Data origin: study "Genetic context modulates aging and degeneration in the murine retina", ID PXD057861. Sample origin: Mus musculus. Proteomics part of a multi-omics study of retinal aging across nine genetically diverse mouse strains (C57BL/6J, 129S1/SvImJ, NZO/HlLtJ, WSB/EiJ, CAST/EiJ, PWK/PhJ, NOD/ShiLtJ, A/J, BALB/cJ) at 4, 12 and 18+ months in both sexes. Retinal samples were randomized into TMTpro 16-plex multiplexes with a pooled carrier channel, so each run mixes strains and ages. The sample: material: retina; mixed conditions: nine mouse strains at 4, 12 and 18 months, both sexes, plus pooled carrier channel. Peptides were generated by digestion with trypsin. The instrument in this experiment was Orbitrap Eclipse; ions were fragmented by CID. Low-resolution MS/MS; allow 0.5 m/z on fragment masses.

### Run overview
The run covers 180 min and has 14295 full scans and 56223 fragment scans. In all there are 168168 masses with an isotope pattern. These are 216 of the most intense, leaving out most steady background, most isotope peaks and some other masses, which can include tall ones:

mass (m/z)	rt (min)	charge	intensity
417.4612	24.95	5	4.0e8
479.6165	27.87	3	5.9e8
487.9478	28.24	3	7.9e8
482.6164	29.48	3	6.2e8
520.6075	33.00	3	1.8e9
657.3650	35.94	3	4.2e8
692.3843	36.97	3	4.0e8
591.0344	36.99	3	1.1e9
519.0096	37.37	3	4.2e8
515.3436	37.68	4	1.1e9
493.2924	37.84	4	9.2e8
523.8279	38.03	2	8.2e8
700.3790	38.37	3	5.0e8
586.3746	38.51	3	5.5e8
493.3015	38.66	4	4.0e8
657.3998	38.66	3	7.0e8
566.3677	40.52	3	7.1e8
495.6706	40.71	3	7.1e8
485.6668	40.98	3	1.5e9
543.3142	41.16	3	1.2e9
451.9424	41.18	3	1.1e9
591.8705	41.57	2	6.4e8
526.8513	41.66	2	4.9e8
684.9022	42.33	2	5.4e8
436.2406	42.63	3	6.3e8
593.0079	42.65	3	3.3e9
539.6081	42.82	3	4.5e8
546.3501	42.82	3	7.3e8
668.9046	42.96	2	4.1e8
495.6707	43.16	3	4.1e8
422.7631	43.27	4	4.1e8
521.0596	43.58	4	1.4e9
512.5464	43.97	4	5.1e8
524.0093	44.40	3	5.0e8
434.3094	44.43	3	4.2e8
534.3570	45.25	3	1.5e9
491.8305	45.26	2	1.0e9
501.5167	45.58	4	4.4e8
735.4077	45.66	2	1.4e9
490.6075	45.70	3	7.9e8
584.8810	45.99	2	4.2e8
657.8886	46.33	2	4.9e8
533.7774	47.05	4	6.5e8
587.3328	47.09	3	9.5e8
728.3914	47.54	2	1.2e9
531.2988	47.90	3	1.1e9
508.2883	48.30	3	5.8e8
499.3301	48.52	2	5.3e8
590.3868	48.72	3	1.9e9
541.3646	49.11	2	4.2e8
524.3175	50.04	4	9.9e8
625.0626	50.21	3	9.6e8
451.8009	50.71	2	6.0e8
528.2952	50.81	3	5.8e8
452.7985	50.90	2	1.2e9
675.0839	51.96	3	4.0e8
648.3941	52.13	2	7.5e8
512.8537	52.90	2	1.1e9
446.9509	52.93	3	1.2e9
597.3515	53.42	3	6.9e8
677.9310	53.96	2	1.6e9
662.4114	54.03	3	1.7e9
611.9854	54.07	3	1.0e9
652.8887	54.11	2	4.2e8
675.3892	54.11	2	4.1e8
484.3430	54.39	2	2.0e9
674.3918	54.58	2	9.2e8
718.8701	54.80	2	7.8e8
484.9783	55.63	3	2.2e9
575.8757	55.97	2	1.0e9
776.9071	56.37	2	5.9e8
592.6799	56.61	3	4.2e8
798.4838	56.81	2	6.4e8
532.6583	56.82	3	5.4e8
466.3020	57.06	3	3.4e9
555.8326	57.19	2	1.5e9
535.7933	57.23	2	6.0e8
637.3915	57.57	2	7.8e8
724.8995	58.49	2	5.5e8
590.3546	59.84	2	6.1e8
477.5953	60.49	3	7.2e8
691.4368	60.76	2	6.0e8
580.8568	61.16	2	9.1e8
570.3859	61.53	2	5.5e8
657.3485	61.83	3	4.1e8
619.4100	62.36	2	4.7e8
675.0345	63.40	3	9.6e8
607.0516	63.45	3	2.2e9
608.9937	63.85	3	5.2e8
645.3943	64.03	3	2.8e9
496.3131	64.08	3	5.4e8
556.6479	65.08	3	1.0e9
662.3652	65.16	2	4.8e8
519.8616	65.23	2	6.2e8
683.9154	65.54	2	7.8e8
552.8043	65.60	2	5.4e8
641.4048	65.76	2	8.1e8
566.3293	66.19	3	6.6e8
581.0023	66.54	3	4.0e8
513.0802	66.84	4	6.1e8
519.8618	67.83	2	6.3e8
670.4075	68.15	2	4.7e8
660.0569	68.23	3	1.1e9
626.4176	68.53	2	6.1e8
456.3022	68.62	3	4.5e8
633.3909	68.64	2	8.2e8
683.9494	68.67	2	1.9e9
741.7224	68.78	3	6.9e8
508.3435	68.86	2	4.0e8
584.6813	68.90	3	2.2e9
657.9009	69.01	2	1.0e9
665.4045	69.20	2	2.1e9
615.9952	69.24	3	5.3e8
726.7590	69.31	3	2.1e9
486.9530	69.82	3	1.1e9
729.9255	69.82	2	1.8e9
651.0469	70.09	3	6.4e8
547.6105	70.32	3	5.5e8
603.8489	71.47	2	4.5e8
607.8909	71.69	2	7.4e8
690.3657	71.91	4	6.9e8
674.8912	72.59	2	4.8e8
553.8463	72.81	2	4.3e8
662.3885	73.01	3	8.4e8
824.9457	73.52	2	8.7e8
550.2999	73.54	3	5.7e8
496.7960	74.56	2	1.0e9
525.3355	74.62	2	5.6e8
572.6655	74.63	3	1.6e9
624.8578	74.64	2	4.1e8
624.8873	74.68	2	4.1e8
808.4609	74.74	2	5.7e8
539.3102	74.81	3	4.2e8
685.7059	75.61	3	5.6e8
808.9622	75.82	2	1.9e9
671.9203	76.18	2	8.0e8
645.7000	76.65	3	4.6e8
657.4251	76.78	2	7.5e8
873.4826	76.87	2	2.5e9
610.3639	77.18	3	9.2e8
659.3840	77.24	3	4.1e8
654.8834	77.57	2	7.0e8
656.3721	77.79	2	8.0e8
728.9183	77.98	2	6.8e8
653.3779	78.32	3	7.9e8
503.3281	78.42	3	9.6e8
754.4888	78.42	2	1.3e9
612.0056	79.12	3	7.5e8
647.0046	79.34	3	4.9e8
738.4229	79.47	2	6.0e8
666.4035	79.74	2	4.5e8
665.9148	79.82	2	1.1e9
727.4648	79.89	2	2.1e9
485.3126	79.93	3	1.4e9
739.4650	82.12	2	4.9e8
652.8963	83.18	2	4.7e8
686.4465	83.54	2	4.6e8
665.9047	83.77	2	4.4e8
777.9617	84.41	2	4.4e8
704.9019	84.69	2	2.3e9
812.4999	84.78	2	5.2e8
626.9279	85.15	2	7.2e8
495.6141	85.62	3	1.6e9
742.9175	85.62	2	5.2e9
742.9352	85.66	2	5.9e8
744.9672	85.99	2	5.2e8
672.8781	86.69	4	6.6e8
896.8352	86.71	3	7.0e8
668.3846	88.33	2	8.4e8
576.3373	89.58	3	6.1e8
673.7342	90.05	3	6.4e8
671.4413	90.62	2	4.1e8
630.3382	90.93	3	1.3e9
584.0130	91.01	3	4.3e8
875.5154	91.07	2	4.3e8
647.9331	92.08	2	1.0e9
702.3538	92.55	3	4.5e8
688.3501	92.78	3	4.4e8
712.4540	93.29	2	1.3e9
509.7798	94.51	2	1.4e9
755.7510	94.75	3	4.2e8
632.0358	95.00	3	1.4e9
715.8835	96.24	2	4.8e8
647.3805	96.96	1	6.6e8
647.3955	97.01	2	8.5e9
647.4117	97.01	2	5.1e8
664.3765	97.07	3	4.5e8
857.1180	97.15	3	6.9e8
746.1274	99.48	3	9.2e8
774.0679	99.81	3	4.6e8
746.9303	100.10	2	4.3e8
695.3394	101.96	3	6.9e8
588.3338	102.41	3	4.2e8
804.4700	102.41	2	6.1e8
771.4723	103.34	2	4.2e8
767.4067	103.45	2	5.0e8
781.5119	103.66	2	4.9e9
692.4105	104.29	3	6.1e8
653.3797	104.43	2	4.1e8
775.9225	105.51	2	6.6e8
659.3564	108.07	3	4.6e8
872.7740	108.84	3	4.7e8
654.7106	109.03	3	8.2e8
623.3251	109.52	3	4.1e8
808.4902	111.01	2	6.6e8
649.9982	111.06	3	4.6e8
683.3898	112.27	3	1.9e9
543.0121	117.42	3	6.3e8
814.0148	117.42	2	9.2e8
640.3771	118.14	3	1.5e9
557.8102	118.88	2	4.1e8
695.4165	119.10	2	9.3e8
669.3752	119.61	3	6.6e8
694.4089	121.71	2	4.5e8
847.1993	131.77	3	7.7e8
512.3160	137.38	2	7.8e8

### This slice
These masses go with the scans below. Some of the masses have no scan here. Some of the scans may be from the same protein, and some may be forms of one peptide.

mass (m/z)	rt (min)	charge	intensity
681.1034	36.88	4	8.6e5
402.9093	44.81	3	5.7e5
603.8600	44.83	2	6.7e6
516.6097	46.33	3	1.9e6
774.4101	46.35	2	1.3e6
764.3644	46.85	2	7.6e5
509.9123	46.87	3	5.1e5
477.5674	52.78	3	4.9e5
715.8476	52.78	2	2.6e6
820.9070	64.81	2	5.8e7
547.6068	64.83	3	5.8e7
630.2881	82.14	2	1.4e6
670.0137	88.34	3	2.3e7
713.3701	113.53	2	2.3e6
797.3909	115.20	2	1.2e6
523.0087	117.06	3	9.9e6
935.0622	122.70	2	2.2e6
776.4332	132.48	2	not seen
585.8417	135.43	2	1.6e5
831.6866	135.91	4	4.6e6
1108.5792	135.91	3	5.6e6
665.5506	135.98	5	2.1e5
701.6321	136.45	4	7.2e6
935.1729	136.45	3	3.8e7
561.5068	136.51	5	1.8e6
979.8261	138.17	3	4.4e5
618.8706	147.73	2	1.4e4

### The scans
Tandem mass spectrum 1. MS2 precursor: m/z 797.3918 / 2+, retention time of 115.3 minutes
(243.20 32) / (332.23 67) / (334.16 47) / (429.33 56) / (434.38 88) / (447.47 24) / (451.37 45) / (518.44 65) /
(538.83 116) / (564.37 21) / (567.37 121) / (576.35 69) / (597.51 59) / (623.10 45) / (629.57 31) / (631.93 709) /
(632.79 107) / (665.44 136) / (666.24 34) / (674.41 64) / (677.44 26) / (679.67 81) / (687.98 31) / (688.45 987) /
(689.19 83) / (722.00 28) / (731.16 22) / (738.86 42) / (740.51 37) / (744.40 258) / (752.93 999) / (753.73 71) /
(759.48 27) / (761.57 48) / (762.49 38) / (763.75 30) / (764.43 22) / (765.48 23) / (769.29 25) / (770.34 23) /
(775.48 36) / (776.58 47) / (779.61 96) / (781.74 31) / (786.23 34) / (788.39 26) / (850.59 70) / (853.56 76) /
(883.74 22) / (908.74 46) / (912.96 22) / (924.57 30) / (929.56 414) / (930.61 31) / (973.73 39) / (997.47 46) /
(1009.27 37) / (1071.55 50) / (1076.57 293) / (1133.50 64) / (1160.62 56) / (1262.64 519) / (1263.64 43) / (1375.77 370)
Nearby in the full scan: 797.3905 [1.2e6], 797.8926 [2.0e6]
Sequence: [TMTpro]-EYFGQFGEIEA
Confidence: confident, 99%
Other possibilities: nothing close
From: Heterogeneous nuclear ribonucleoprotein A/B (Hnrnpab, Q99020)
Matched peaks:
332.23  y3
518.44  y5
665.44  y6
850.59  y8
997.47  y9
1160.62  y10
434.38  b1
597.51  b2
744.40  b3
929.56  b5
1076.57  b6
1133.50  b7
1262.64  b8
1375.77  b9
775.48  y7-H2O
666.24  y6 13C
930.61  b5 13C
1263.64  b8 13C

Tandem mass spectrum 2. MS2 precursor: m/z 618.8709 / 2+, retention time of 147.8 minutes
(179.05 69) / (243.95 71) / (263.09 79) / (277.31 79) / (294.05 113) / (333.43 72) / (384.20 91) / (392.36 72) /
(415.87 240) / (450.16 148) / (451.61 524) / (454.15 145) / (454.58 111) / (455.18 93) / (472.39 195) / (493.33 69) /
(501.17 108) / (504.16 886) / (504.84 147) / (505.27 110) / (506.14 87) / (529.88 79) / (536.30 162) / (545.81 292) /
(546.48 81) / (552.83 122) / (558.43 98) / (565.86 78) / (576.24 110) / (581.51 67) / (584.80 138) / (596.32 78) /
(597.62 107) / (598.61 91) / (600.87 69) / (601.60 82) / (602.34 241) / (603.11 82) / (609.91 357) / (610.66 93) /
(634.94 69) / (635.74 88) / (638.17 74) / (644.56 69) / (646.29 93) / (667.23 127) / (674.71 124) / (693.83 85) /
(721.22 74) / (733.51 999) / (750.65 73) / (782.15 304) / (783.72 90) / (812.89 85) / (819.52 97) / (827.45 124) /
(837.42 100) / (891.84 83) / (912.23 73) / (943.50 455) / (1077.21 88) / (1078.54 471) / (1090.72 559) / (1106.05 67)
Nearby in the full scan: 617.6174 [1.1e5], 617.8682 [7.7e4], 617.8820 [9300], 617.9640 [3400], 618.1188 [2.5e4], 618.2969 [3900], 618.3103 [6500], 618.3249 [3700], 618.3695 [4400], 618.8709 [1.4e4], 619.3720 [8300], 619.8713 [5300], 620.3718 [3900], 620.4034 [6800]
Sequence: [TMTpro]-IALMPLFQ
Confidence: confident, 98%
Other possibilities: nothing close
From: NADH dehydrogenase [ubiquinone] 1 alpha subcomplex subunit 13 (Ndufa13, Q9ERS2)
Matched peaks:
294.05  y2
504.16  y4
819.52  y7
602.34  b3
733.51  b4
943.50  b6
1090.72  b7
609.91  precursor-H2O++

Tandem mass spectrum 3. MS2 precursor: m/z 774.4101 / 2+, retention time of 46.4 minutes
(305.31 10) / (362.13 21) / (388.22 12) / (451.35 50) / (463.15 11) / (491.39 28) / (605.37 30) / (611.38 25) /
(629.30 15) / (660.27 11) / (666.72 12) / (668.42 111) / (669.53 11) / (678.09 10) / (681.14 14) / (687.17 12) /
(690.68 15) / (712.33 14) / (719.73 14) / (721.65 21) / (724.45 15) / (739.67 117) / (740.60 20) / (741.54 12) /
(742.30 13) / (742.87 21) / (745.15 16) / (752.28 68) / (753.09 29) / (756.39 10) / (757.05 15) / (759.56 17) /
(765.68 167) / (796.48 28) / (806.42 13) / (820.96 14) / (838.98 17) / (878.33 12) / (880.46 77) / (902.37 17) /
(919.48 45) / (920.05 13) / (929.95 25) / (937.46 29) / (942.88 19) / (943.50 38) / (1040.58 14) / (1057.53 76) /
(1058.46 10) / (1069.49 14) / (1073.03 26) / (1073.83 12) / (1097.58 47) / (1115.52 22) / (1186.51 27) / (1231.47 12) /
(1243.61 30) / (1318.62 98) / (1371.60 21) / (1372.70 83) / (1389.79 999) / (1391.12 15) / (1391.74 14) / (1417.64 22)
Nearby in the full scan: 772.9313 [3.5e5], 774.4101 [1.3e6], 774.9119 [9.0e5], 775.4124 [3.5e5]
Sequence: [TMTpro]-GENFQGC[Carbamidomethyl]K[TMTpro]
Confidence: confident, 99%
Other possibilities: nothing close
From: Beta-crystallin A2 (Cryba2, Q9JJV1)
Matched peaks:
451.35  y1
611.38  y2
668.42  y3
796.48  y4
943.50  y5
1057.53  y6
1186.51  y7
362.13  b1
491.39  b2
605.37  b3
752.28  b4
880.46  b5
937.46  b6
1097.58  b7
919.48  b6-H2O
765.68  precursor-H2O++
669.53  y3 13C
753.09  b4 13C
1058.46  y6 13C

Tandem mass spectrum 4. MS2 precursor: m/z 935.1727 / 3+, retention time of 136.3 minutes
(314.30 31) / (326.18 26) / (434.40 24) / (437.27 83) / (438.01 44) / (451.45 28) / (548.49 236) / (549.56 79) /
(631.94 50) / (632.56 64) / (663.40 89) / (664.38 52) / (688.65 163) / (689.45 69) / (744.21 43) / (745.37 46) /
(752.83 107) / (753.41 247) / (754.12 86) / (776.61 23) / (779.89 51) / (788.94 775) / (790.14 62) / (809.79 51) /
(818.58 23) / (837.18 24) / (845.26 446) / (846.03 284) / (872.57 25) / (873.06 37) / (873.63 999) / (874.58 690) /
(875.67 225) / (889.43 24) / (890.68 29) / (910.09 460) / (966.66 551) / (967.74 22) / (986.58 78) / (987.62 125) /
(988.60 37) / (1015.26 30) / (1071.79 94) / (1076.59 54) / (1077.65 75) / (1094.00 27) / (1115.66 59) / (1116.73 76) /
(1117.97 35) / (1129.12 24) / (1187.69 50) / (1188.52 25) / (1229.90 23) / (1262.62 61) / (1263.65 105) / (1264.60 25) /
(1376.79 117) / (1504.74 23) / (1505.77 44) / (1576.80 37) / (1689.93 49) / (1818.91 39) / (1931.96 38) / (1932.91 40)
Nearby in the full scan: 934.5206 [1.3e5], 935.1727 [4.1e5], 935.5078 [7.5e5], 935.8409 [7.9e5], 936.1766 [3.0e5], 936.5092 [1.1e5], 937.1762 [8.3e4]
Sequence: [TMTpro]-EYFGQFGEIEAIELPIDPK[TMTpro]
Confidence: confident, 99%
Other possibilities: nothing close
From: Heterogeneous nuclear ribonucleoprotein A/B (Hnrnpab, Q99020)
Matched peaks:
451.45  y1
548.49  y2
663.40  y3
776.61  y4
873.63  y5
437.27  y5++
986.58  y6
1076.59  b6
1262.62  b8
688.65  b9++
1504.74  b10
752.83  b10++
845.26  b12++
549.56  y2 13C
874.58  y5 13C

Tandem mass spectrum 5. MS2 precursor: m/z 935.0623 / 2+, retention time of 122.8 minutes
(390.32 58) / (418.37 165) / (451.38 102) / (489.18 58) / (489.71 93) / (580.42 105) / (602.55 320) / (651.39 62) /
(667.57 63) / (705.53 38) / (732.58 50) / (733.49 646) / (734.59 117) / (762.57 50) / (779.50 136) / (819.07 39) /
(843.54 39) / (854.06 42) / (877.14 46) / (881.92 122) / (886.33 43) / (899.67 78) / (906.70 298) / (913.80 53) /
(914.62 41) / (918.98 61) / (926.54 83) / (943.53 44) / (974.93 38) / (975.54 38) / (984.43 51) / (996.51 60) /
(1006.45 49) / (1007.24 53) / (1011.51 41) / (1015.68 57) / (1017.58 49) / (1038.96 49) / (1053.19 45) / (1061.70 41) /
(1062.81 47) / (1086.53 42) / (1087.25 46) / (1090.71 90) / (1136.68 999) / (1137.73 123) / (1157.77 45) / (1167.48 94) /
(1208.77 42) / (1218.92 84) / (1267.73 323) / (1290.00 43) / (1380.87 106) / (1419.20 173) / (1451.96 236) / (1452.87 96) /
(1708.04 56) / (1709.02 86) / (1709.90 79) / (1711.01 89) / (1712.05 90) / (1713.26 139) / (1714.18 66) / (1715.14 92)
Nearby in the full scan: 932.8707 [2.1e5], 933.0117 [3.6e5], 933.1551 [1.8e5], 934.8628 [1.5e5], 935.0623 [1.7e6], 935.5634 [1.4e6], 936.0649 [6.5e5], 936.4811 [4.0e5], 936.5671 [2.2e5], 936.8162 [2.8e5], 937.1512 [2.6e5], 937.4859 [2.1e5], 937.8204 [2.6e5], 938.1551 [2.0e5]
Relative to scan 2, the neutral mass is about 632.38 Da heavier. Shared peaks include that scan's b3, b4, b6 and b7. Shifted by that mass: scan 2's y2 to 926.54 (y5 here), y4 to 1136.68 (y7 here), y7 to 1451.96 (y10 here).
Sequence: [TMTpro]-IALMPLFQAEK[TMTpro]
Confidence: confident, 99%
Other possibilities: nothing close
From: NADH dehydrogenase [ubiquinone] 1 alpha subcomplex subunit 13 (Ndufa13, Q9ERS2)
Matched peaks:
451.38  y1
580.42  y2
651.39  y3
779.50  y4
926.54  y5
1136.68  y7
1267.73  y8
1380.87  y9
1451.96  y10
418.37  b1
602.55  b3
733.49  b4
943.53  b6
1090.71  b7
1218.92  b8
762.57  y4-NH3
390.32  a1
705.53  a4
1062.81  a7
734.59  b4 13C
1137.73  y7 13C
1452.87  y10 13C

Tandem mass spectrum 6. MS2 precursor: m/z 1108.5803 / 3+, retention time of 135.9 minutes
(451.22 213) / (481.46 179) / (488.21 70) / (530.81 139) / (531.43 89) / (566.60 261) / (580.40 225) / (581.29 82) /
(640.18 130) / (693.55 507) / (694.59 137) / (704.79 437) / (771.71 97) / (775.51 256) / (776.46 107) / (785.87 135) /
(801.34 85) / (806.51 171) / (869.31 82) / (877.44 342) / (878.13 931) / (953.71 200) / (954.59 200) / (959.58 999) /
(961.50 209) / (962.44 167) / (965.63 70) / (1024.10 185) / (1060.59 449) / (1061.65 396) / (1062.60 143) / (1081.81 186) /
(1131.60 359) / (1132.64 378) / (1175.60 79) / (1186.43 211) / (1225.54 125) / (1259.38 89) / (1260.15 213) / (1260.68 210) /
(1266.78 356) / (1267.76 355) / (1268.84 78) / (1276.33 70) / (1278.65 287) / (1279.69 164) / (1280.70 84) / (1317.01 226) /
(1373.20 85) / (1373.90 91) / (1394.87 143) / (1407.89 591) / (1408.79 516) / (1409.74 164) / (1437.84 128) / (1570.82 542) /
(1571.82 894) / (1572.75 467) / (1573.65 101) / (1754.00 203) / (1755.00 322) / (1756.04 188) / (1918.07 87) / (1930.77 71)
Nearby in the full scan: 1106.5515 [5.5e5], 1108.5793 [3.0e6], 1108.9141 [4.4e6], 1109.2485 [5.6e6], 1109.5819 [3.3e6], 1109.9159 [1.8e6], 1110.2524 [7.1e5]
Sequence: [TMTpro]-VENGAWVAFEYPDFQGQQFILEK[TMTpro]
Confidence: confident, 99%
Other possibilities: nothing close
From: Beta-crystallin A2 (Cryba2, Q9JJV1)
Matched peaks:
451.22  y1
580.40  y2
693.55  y3
806.51  y4
953.71  y5
1081.81  y6
1266.78  y8
1394.87  y9
771.71  y10++
1754.00  y12
877.44  y12++
1132.64  y16++
775.51  b5
961.50  b6
481.46  b6++
1060.59  b7
530.81  b7++
1131.60  b8
566.60  b8++
1278.65  b9
1407.89  b10
1570.82  b11
785.87  b11++
965.63  b14++
1186.43  b18++
1260.68  b9-H2O
581.29  y2 13C
694.59  y3 13C
776.46  b5 13C
1267.76  y8 13C
1279.69  b9 13C
1408.79  b10 13C

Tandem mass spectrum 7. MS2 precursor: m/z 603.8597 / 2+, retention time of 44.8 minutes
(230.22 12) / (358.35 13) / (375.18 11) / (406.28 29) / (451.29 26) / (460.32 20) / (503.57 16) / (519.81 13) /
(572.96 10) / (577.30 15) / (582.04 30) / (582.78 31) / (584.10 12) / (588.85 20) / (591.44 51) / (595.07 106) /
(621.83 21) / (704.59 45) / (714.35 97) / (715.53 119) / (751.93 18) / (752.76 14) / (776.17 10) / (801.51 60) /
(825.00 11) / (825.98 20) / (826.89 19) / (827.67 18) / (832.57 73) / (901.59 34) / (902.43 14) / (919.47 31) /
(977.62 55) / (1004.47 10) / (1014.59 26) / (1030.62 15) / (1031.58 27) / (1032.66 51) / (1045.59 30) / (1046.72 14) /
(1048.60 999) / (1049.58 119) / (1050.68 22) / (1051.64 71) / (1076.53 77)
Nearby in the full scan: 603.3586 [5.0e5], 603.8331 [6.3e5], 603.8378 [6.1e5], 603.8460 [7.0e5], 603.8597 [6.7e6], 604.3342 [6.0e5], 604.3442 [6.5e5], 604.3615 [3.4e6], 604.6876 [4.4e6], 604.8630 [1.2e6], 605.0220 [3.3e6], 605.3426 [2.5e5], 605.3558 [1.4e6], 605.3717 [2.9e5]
Sequence: [TMTpro]-TGQLQSIR
Confidence: confident, 99%
Other possibilities: nothing close
From: Beta-crystallin A2 (Cryba2, Q9JJV1)
Matched peaks:
801.51  y7
406.28  b1
591.44  b3
704.59  b4
832.57  b5
919.47  b6
1032.66  b7
901.59  b6-H2O
1014.59  b7-H2O
595.07  precursor-H2O++
902.43  b6-H2O 13C

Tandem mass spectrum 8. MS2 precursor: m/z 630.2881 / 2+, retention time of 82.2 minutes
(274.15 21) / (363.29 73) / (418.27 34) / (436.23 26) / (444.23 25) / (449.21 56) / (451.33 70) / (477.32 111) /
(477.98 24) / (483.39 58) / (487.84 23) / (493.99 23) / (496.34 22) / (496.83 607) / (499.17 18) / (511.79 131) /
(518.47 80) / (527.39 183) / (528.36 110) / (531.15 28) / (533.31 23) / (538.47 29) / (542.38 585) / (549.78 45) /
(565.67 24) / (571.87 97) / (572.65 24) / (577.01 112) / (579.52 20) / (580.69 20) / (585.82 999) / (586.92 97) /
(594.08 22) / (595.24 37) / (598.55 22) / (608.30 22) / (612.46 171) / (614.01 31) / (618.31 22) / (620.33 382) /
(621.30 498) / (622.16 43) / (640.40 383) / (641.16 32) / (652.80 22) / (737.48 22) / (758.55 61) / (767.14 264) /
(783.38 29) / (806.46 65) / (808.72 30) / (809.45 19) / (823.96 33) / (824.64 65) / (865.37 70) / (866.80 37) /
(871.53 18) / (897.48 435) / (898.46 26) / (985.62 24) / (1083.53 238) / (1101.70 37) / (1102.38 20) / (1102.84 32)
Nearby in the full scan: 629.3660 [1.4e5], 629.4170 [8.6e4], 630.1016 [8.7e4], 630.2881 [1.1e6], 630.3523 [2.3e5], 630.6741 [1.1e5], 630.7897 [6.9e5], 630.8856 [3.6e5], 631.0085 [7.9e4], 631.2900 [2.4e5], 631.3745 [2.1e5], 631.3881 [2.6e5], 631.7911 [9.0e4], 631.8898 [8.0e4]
Sequence: [TMTpro]-GDYPC[Carbamidomethyl]WSA
Confidence: confident, 99%
Other possibilities: nothing close
From: Beta-crystallin A2 (Cryba2, Q9JJV1)
Matched peaks:
363.29  y3
620.33  y5
783.38  y6
477.32  b2
640.40  b3
737.48  b4
897.48  b5
1083.53  b6
612.46  a3
621.30  precursor-H2O++

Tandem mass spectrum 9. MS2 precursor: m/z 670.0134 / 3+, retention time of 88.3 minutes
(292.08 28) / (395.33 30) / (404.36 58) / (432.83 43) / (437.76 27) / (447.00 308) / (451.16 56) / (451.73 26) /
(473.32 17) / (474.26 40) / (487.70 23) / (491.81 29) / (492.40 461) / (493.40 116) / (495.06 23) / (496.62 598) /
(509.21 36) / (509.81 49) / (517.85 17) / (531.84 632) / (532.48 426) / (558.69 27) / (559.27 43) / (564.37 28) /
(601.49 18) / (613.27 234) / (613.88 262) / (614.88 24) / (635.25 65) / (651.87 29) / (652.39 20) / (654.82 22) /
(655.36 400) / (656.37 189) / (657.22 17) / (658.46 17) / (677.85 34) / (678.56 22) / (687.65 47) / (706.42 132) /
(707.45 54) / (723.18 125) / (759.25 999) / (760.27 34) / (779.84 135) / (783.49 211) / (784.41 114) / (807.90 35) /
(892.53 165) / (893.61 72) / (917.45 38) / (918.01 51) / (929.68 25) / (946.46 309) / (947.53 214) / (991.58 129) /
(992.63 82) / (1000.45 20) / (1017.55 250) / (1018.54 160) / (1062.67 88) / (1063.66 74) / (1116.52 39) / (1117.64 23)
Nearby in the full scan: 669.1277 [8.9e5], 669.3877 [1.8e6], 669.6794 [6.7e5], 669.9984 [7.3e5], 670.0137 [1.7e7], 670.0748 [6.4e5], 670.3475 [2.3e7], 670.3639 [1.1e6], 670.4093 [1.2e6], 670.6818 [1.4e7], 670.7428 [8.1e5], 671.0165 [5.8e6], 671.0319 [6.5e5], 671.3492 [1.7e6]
Sequence: [TMTpro]-VSSGAWVAYQYPGYR
Confidence: confident, 99%
Other possibilities: nothing close
From: Beta-crystallin A2 (Cryba2, Q9JJV1)
Matched peaks:
395.33  y3
492.40  y4
655.36  y5
783.49  y6
946.46  y7
1017.55  y8
509.21  y8++
1116.52  y9
651.87  y10++
404.36  b1
706.42  b5
892.53  b6
447.00  b6++
991.58  b7
496.62  b7++
1062.67  b8
531.84  b8++
613.27  b9++
759.25  b11++ or y13++
493.40  y4 13C
656.37  y5 13C
707.45  b5 13C
784.41  y6 13C
893.61  b6 13C
947.53  y7 13C
992.63  b7 13C
1018.54  y8 13C
1063.66  b8 13C
1117.64  y9 13C

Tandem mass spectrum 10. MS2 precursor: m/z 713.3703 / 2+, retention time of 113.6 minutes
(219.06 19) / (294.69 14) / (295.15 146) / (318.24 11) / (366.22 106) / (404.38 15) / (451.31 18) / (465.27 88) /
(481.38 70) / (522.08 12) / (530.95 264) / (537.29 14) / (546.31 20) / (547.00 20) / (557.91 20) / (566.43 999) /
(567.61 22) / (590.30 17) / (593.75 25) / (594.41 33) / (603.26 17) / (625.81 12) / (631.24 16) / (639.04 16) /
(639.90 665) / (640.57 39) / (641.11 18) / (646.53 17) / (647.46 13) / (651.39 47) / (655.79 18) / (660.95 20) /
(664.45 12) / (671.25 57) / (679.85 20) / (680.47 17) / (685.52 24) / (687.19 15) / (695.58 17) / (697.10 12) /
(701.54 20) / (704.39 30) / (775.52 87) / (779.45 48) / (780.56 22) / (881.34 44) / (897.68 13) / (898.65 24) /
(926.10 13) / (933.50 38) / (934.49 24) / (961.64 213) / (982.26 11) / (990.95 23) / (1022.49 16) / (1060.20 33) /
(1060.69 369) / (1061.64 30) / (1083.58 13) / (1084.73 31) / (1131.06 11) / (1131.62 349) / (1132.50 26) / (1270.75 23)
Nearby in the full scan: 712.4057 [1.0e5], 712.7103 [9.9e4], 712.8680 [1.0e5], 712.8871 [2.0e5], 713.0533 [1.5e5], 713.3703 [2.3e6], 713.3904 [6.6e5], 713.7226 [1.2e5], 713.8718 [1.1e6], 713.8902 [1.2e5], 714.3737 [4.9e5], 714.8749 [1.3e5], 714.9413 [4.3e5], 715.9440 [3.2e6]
Against scan 6, the neutral mass is about 1897.99 Da lighter. The peaks in common include that scan's b5, b6, b7 and b8.
Sequence: [TMTpro]-VENGAWVAFE
Confidence: confident, 99%
Other possibilities: nothing close
From: Beta-crystallin A2 (Cryba2, Q9JJV1)
Matched peaks:
295.15  y2
366.22  y3
465.27  y4
651.39  y5
779.45  y7
775.52  b5
961.64  b6
1060.69  b7
1131.62  b8
933.50  a6
780.56  y7 13C
1061.64  b7 13C
1132.50  b8 13C

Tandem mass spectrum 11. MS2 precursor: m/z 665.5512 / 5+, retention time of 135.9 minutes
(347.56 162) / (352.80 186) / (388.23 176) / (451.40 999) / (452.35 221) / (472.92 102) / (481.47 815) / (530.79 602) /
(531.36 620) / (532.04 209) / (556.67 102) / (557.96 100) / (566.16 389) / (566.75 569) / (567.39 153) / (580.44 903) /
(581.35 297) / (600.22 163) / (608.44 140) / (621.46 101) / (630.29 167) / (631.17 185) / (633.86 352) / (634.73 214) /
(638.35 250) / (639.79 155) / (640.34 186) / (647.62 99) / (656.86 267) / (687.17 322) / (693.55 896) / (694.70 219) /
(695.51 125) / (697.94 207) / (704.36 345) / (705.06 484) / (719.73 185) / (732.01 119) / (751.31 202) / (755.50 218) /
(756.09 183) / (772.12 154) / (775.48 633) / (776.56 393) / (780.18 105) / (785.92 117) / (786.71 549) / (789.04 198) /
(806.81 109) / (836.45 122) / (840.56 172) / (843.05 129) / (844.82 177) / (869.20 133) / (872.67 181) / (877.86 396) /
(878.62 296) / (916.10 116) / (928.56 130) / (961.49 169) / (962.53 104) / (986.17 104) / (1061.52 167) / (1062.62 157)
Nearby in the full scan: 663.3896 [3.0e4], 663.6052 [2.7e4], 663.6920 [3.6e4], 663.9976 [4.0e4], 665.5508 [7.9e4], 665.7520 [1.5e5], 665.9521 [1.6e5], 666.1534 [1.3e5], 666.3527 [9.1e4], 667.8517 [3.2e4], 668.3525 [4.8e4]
The same neutral mass as scan 6, at another charge and at about the same time. Shared peaks include scan 6's b5, b6, b11++, y1, y2, y3 and y12++.
Sequence: [TMTpro]-VENGAWVAFEYPDFQGQQFILEK[TMTpro]
Confidence: confident, 99%
Other possibilities: nothing close
From: Beta-crystallin A2 (Cryba2, Q9JJV1)
Matched peaks:
451.40  y1
580.44  y2
693.55  y3
697.94  y9++
877.86  y12++
704.36  b4
775.48  b5
961.49  b6
785.92  b11++
452.35  y1 13C
581.35  y2 13C
694.70  y3 13C
776.56  b5 13C
962.53  b6 13C

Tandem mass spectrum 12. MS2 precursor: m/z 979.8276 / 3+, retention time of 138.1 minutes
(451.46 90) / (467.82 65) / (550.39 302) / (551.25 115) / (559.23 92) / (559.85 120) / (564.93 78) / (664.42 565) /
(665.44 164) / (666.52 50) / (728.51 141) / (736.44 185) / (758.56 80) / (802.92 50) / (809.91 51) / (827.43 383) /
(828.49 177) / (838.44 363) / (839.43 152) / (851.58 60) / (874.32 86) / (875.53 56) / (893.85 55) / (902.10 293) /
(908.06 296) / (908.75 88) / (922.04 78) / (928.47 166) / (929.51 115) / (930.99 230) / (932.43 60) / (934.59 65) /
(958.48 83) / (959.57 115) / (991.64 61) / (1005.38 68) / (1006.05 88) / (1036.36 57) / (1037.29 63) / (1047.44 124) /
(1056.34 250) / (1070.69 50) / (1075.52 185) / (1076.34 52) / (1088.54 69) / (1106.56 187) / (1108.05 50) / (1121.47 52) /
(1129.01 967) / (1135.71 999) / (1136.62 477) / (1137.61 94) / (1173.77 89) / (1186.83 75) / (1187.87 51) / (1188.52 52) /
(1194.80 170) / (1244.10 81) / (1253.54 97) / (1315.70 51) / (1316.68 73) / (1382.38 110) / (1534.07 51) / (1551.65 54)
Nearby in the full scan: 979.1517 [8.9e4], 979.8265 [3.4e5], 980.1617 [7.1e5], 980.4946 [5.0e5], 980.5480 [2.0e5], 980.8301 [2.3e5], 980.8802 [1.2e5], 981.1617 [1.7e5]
Sequence: [TMTpro]-YAIGEPTVPSTLAEEFTYNPFMR
Confidence: confident, 99%
Other possibilities: nothing close
From: Hydroxyacylglutathione hydrolase, mitochondrial (Hagh, Q99KB8)
Matched peaks:
550.39  y4
664.42  y5
827.43  y6
928.47  y7
1075.52  y8
809.91  y13++
902.10  y15++
838.44  b5
1135.71  b8
802.92  b13++
1056.34  b17++
1194.80  b19++
1382.38  b22++
1315.70  y10-H2O
758.56  b12-H2O++
551.25  y4 13C
665.44  y5 13C
828.49  y6 13C
839.43  b5 13C
929.51  y7 13C
1076.34  y8 13C
1136.62  b8 13C

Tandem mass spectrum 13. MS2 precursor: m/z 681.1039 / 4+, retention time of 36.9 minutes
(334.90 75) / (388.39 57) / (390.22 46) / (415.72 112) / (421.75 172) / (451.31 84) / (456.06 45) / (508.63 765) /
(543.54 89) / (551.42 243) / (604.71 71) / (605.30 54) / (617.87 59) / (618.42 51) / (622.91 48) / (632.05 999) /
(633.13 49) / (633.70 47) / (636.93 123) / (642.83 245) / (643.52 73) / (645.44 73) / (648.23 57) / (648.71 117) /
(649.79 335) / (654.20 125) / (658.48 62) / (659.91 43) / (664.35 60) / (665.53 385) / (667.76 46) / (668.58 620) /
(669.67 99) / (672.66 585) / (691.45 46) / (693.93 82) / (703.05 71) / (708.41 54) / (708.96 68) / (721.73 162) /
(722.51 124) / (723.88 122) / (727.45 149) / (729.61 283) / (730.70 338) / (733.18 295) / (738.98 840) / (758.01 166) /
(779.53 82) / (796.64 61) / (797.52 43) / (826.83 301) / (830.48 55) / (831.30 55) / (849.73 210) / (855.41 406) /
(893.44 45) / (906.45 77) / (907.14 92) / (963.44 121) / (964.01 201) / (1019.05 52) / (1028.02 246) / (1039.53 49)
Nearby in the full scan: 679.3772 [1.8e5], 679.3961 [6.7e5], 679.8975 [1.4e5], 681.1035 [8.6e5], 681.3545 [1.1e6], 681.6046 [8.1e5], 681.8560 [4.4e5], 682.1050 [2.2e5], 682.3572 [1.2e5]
Sequence: [TMTpro]-THTGEK[TMTpro]PYEC[Carbamidomethyl]NQC[Carbamidomethyl]GK[TMTpro]
Confidence: fairly confident, 90%
Other possibilities: [TMTpro]-THTGEK[TMTpro]PYNC[Carbamidomethyl]QEC[Carbamidomethyl]GK[TMTpro] (doubtful, 5%)
Another sequence also explains some of the peaks.
From: Zinc finger protein 182 (Znf182, Q6P560) (or a close relative)
Matched peaks (best match):
451.31  y1
668.58  y3
730.70  y9++
1039.53  y12++
830.48  b5
415.72  b5++
632.05  b6++
826.83  b9++
551.42  b9+++
906.45  b10++
963.44  b11++
642.83  b11+++
738.98  b13+++
758.01  b14+++
893.44  y5-NH3
508.63  b8+++ or y2
669.67  y3 13C

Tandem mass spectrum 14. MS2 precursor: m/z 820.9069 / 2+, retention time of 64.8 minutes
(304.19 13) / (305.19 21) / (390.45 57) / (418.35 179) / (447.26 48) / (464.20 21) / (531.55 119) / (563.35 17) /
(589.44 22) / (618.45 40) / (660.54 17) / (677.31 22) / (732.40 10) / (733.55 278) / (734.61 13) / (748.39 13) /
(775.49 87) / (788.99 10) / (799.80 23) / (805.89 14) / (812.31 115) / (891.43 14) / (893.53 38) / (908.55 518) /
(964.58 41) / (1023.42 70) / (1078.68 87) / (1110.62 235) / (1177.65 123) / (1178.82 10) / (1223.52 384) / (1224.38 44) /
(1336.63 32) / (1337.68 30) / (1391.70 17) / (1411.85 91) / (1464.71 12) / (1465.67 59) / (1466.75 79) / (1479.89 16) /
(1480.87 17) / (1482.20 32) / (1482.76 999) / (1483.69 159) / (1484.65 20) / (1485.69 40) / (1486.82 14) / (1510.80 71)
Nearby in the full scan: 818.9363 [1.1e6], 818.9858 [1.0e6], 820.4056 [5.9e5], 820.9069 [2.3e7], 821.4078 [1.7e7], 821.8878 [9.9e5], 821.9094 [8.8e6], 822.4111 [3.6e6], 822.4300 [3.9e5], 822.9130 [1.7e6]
Sequence: [TMTpro]-LLSDC[Carbamidomethyl]ANVC[Carbamidomethyl]ER
Confidence: confident, 99%
Other possibilities: nothing close
From: Beta-crystallin A2 (Cryba2, Q9JJV1)
Matched peaks:
304.19  y2
464.20  y3
563.35  y4
677.31  y5
908.55  y7
1023.42  y8
1110.62  y9
1223.52  y10
418.35  b1
531.55  b2
618.45  b3
733.55  b4
893.53  b5
964.58  b6
1078.68  b7
1177.65  b8
1337.68  b9
1466.75  b10
447.26  y3-NH3
390.45  a1
734.61  b4 13C
1178.82  b8 13C
1224.38  y10 13C

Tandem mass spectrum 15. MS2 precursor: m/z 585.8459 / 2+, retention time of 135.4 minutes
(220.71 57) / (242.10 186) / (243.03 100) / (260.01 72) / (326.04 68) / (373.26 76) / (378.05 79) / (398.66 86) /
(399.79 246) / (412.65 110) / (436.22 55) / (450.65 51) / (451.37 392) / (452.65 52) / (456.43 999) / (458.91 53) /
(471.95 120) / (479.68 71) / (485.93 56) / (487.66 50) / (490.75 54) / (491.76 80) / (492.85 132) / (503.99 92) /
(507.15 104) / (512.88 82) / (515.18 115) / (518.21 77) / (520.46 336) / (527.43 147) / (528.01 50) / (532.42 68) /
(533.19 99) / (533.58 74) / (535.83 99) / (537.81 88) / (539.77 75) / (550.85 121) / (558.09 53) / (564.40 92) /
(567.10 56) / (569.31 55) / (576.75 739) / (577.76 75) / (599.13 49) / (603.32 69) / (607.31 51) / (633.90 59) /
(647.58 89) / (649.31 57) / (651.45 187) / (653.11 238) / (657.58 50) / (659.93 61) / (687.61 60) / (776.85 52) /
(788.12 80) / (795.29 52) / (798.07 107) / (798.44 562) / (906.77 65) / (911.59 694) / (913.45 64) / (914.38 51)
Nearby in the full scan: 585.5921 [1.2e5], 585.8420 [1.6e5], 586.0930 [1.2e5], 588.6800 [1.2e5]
Sequence: [TMTpro]-AQFFLQL
Confidence: fairly confident, 95%
Other possibilities: nothing close
From: ER membrane protein complex subunit 1 (Emc1, Q8C7X2)
Matched peaks:
373.26  y3
520.46  y4
651.45  b3
798.44  b4
911.59  b5
242.10  y2-H2O
576.75  precursor-H2O++

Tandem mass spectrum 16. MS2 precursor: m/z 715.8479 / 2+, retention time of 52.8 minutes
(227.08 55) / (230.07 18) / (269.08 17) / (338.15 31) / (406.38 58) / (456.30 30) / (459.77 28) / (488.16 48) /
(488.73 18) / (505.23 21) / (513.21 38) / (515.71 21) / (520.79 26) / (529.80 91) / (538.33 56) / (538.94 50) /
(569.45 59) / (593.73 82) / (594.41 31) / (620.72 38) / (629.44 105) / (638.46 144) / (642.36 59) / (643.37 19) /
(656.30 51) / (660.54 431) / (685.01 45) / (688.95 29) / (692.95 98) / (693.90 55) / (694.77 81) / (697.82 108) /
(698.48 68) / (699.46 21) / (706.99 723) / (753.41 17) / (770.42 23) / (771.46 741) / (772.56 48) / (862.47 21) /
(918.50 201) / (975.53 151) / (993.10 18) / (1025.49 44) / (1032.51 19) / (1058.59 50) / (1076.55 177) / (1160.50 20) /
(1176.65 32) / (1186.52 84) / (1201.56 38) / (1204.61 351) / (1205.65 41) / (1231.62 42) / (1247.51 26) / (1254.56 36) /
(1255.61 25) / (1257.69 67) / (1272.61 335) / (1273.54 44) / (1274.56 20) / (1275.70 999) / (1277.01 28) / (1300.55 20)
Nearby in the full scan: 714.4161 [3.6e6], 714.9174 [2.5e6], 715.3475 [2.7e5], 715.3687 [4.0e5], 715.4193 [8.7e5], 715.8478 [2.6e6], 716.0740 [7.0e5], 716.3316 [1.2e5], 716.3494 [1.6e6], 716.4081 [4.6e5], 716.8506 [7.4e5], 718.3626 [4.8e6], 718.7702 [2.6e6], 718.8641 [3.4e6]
Sequence: [TMTpro]-TYSDFGTQAH
Confidence: confident, 99%
Other possibilities: nothing close
From: Beta-crystallin A2 (Cryba2, Q9JJV1)
Matched peaks:
227.08  y2
456.30  y4
660.54  y6
862.47  y8
1025.49  y9
406.38  b1
569.45  b2
656.30  b3
771.46  b4
918.50  b5
975.53  b6
1076.55  b7
1204.61  b8
1275.70  b9
338.15  y3-NH3
642.36  y6-H2O
638.46  b3-H2O
753.41  b4-H2O
1058.59  b7-H2O
1186.52  b8-H2O
1257.69  b9-H2O
1176.65  a8
706.99  precursor-H2O++
772.56  b4 13C
1205.65  b8 13C

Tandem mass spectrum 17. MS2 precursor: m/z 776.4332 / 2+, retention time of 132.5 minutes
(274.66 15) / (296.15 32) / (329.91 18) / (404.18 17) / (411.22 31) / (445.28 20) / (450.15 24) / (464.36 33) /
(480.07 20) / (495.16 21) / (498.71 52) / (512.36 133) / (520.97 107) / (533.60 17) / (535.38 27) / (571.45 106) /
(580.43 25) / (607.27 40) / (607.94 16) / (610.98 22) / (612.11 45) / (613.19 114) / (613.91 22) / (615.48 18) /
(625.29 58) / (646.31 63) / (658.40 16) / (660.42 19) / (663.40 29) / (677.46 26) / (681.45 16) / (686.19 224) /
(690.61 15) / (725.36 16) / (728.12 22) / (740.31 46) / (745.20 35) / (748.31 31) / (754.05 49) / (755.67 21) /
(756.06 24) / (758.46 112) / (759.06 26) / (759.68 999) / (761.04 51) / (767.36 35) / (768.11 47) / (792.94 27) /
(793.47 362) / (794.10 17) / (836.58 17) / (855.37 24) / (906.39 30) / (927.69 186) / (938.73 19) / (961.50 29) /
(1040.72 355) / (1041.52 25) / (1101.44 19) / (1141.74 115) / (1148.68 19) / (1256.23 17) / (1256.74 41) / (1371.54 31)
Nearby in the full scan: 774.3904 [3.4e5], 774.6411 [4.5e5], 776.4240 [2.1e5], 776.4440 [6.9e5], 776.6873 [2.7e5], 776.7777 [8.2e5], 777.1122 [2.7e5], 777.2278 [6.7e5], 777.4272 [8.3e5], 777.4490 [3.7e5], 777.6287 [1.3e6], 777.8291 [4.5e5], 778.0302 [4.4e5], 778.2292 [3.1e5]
Sequence: [TMTpro]-VELLPALTDNY
Confidence: confident, 99%
Other possibilities: nothing close
From: Hydroxyacylglutathione hydrolase, mitochondrial (Hagh, Q99KB8)
Matched peaks:
296.15  y2
411.22  y3
512.36  y4
625.29  y5
793.47  y7
906.39  y8
646.31  b3
759.68  b4
927.69  b6
1040.72  b7
1141.74  b8
1256.74  b9
495.16  y4-NH3
607.27  y5-H2O

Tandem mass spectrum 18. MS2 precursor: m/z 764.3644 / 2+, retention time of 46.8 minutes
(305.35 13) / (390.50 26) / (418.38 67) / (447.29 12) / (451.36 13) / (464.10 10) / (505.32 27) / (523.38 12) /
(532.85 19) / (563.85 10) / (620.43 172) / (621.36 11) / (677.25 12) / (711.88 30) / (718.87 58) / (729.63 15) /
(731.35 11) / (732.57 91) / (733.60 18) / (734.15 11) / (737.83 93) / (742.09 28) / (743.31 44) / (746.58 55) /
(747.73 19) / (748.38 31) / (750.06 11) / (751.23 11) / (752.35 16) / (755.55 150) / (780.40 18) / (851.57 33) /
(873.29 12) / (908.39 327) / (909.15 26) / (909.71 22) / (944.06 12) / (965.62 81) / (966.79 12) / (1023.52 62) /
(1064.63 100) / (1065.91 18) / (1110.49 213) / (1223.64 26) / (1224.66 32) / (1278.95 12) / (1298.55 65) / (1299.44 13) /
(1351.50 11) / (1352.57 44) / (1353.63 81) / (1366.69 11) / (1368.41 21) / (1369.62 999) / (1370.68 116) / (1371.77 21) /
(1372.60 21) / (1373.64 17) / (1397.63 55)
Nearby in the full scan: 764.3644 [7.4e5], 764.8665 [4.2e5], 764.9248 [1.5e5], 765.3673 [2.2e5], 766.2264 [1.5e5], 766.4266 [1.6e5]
Compared with scan 14, this peptide measures about 113.08 Da lighter. Shared peaks include scan 14's b1, y7, y8 and y9. Shifted by that mass: scan 14's b3 to 505.32 (b2 here), b4 to 620.43 (b3 here), b6 to 851.57 (b5 here), b7 to 965.62 (b6 here), b8 to 1064.63 (b7 here).
Sequence: [TMTpro]-LSDC[Carbamidomethyl]ANVC[Carbamidomethyl]ER
Confidence: confident, 99%
Other possibilities: nothing close
From: Beta-crystallin A2 (Cryba2, Q9JJV1)
Matched peaks:
748.38  y6
908.39  y7
1023.52  y8
1110.49  y9
418.38  b1
505.32  b2
620.43  b3
851.57  b5
965.62  b6
1064.63  b7
1224.66  b8
1353.63  b9
390.50  a1
755.55  precursor-H2O++
621.36  b3 13C
966.79  b6 13C

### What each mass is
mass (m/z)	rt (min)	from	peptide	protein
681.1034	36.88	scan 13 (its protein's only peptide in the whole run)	[TMTpro]-THTGEK[TMTpro]PYEC[Carbamidomethyl]NQC[Carbamidomethyl]GK[TMTpro]	Znf182 (or a close relative) (rests on one peptide)
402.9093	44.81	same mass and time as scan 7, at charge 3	[TMTpro]-TGQLQSIR	Cryba2
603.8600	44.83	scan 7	[TMTpro]-TGQLQSIR	Cryba2
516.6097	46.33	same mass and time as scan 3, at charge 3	[TMTpro]-GENFQGC[Carbamidomethyl]K[TMTpro]	Cryba2
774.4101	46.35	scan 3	[TMTpro]-GENFQGC[Carbamidomethyl]K[TMTpro]	Cryba2
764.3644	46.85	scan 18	[TMTpro]-LSDC[Carbamidomethyl]ANVC[Carbamidomethyl]ER	Cryba2
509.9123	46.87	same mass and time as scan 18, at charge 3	[TMTpro]-LSDC[Carbamidomethyl]ANVC[Carbamidomethyl]ER	Cryba2
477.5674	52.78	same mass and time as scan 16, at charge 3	[TMTpro]-TYSDFGTQAH	Cryba2
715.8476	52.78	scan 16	[TMTpro]-TYSDFGTQAH	Cryba2
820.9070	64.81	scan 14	[TMTpro]-LLSDC[Carbamidomethyl]ANVC[Carbamidomethyl]ER	Cryba2
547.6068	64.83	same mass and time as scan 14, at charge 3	[TMTpro]-LLSDC[Carbamidomethyl]ANVC[Carbamidomethyl]ER	Cryba2
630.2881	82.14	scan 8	[TMTpro]-GDYPC[Carbamidomethyl]WSA	Cryba2
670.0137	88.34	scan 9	[TMTpro]-VSSGAWVAYQYPGYR	Cryba2
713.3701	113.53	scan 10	[TMTpro]-VENGAWVAFE	Cryba2
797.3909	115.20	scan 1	[TMTpro]-EYFGQFGEIEA	Hnrnpab
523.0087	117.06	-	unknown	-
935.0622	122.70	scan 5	[TMTpro]-IALMPLFQAEK[TMTpro]	Ndufa13
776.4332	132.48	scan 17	[TMTpro]-VELLPALTDNY	Hagh
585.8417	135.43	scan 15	[TMTpro]-AQFFLQL	Emc1
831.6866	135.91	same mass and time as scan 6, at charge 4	[TMTpro]-VENGAWVAFEYPDFQGQQFILEK[TMTpro]	Cryba2
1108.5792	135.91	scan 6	[TMTpro]-VENGAWVAFEYPDFQGQQFILEK[TMTpro]	Cryba2
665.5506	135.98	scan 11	[TMTpro]-VENGAWVAFEYPDFQGQQFILEK[TMTpro]	Cryba2
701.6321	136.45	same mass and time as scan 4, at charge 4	[TMTpro]-EYFGQFGEIEAIELPIDPK[TMTpro]	Hnrnpab
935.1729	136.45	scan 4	[TMTpro]-EYFGQFGEIEAIELPIDPK[TMTpro]	Hnrnpab
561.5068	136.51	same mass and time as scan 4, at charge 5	[TMTpro]-EYFGQFGEIEAIELPIDPK[TMTpro]	Hnrnpab
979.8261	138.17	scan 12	[TMTpro]-YAIGEPTVPSTLAEEFTYNPFMR	Hagh
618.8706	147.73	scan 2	[TMTpro]-IALMPLFQ	Ndufa13

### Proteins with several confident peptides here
- Scans 1 and 4: 2 peptides of Heterogeneous nuclear ribonucleoprotein A/B (Hnrnpab, Q99020). These scans cover residues 177-195 of its 285 residues.
- Scans 2 and 5: 2 peptides of NADH dehydrogenase [ubiquinone] 1 alpha subcomplex subunit 13 (Ndufa13, Q9ERS2). These scans cover residues 69-79 of its 144 residues.
- Scans 3, 6, 7, 8, 9, 10, 11, 14, 16 and 18: 9 peptides of Beta-crystallin A2 (Cryba2, Q9JJV1). These scans cover residues 29-39, 50-80, 113-120, 145-159 and 176-193 of its 197 residues.
- Scans 12 and 17: 2 peptides of Hydroxyacylglutathione hydrolase, mitochondrial (Hagh, Q99KB8). These scans cover residues 52-62 and 253-275 of its 309 residues.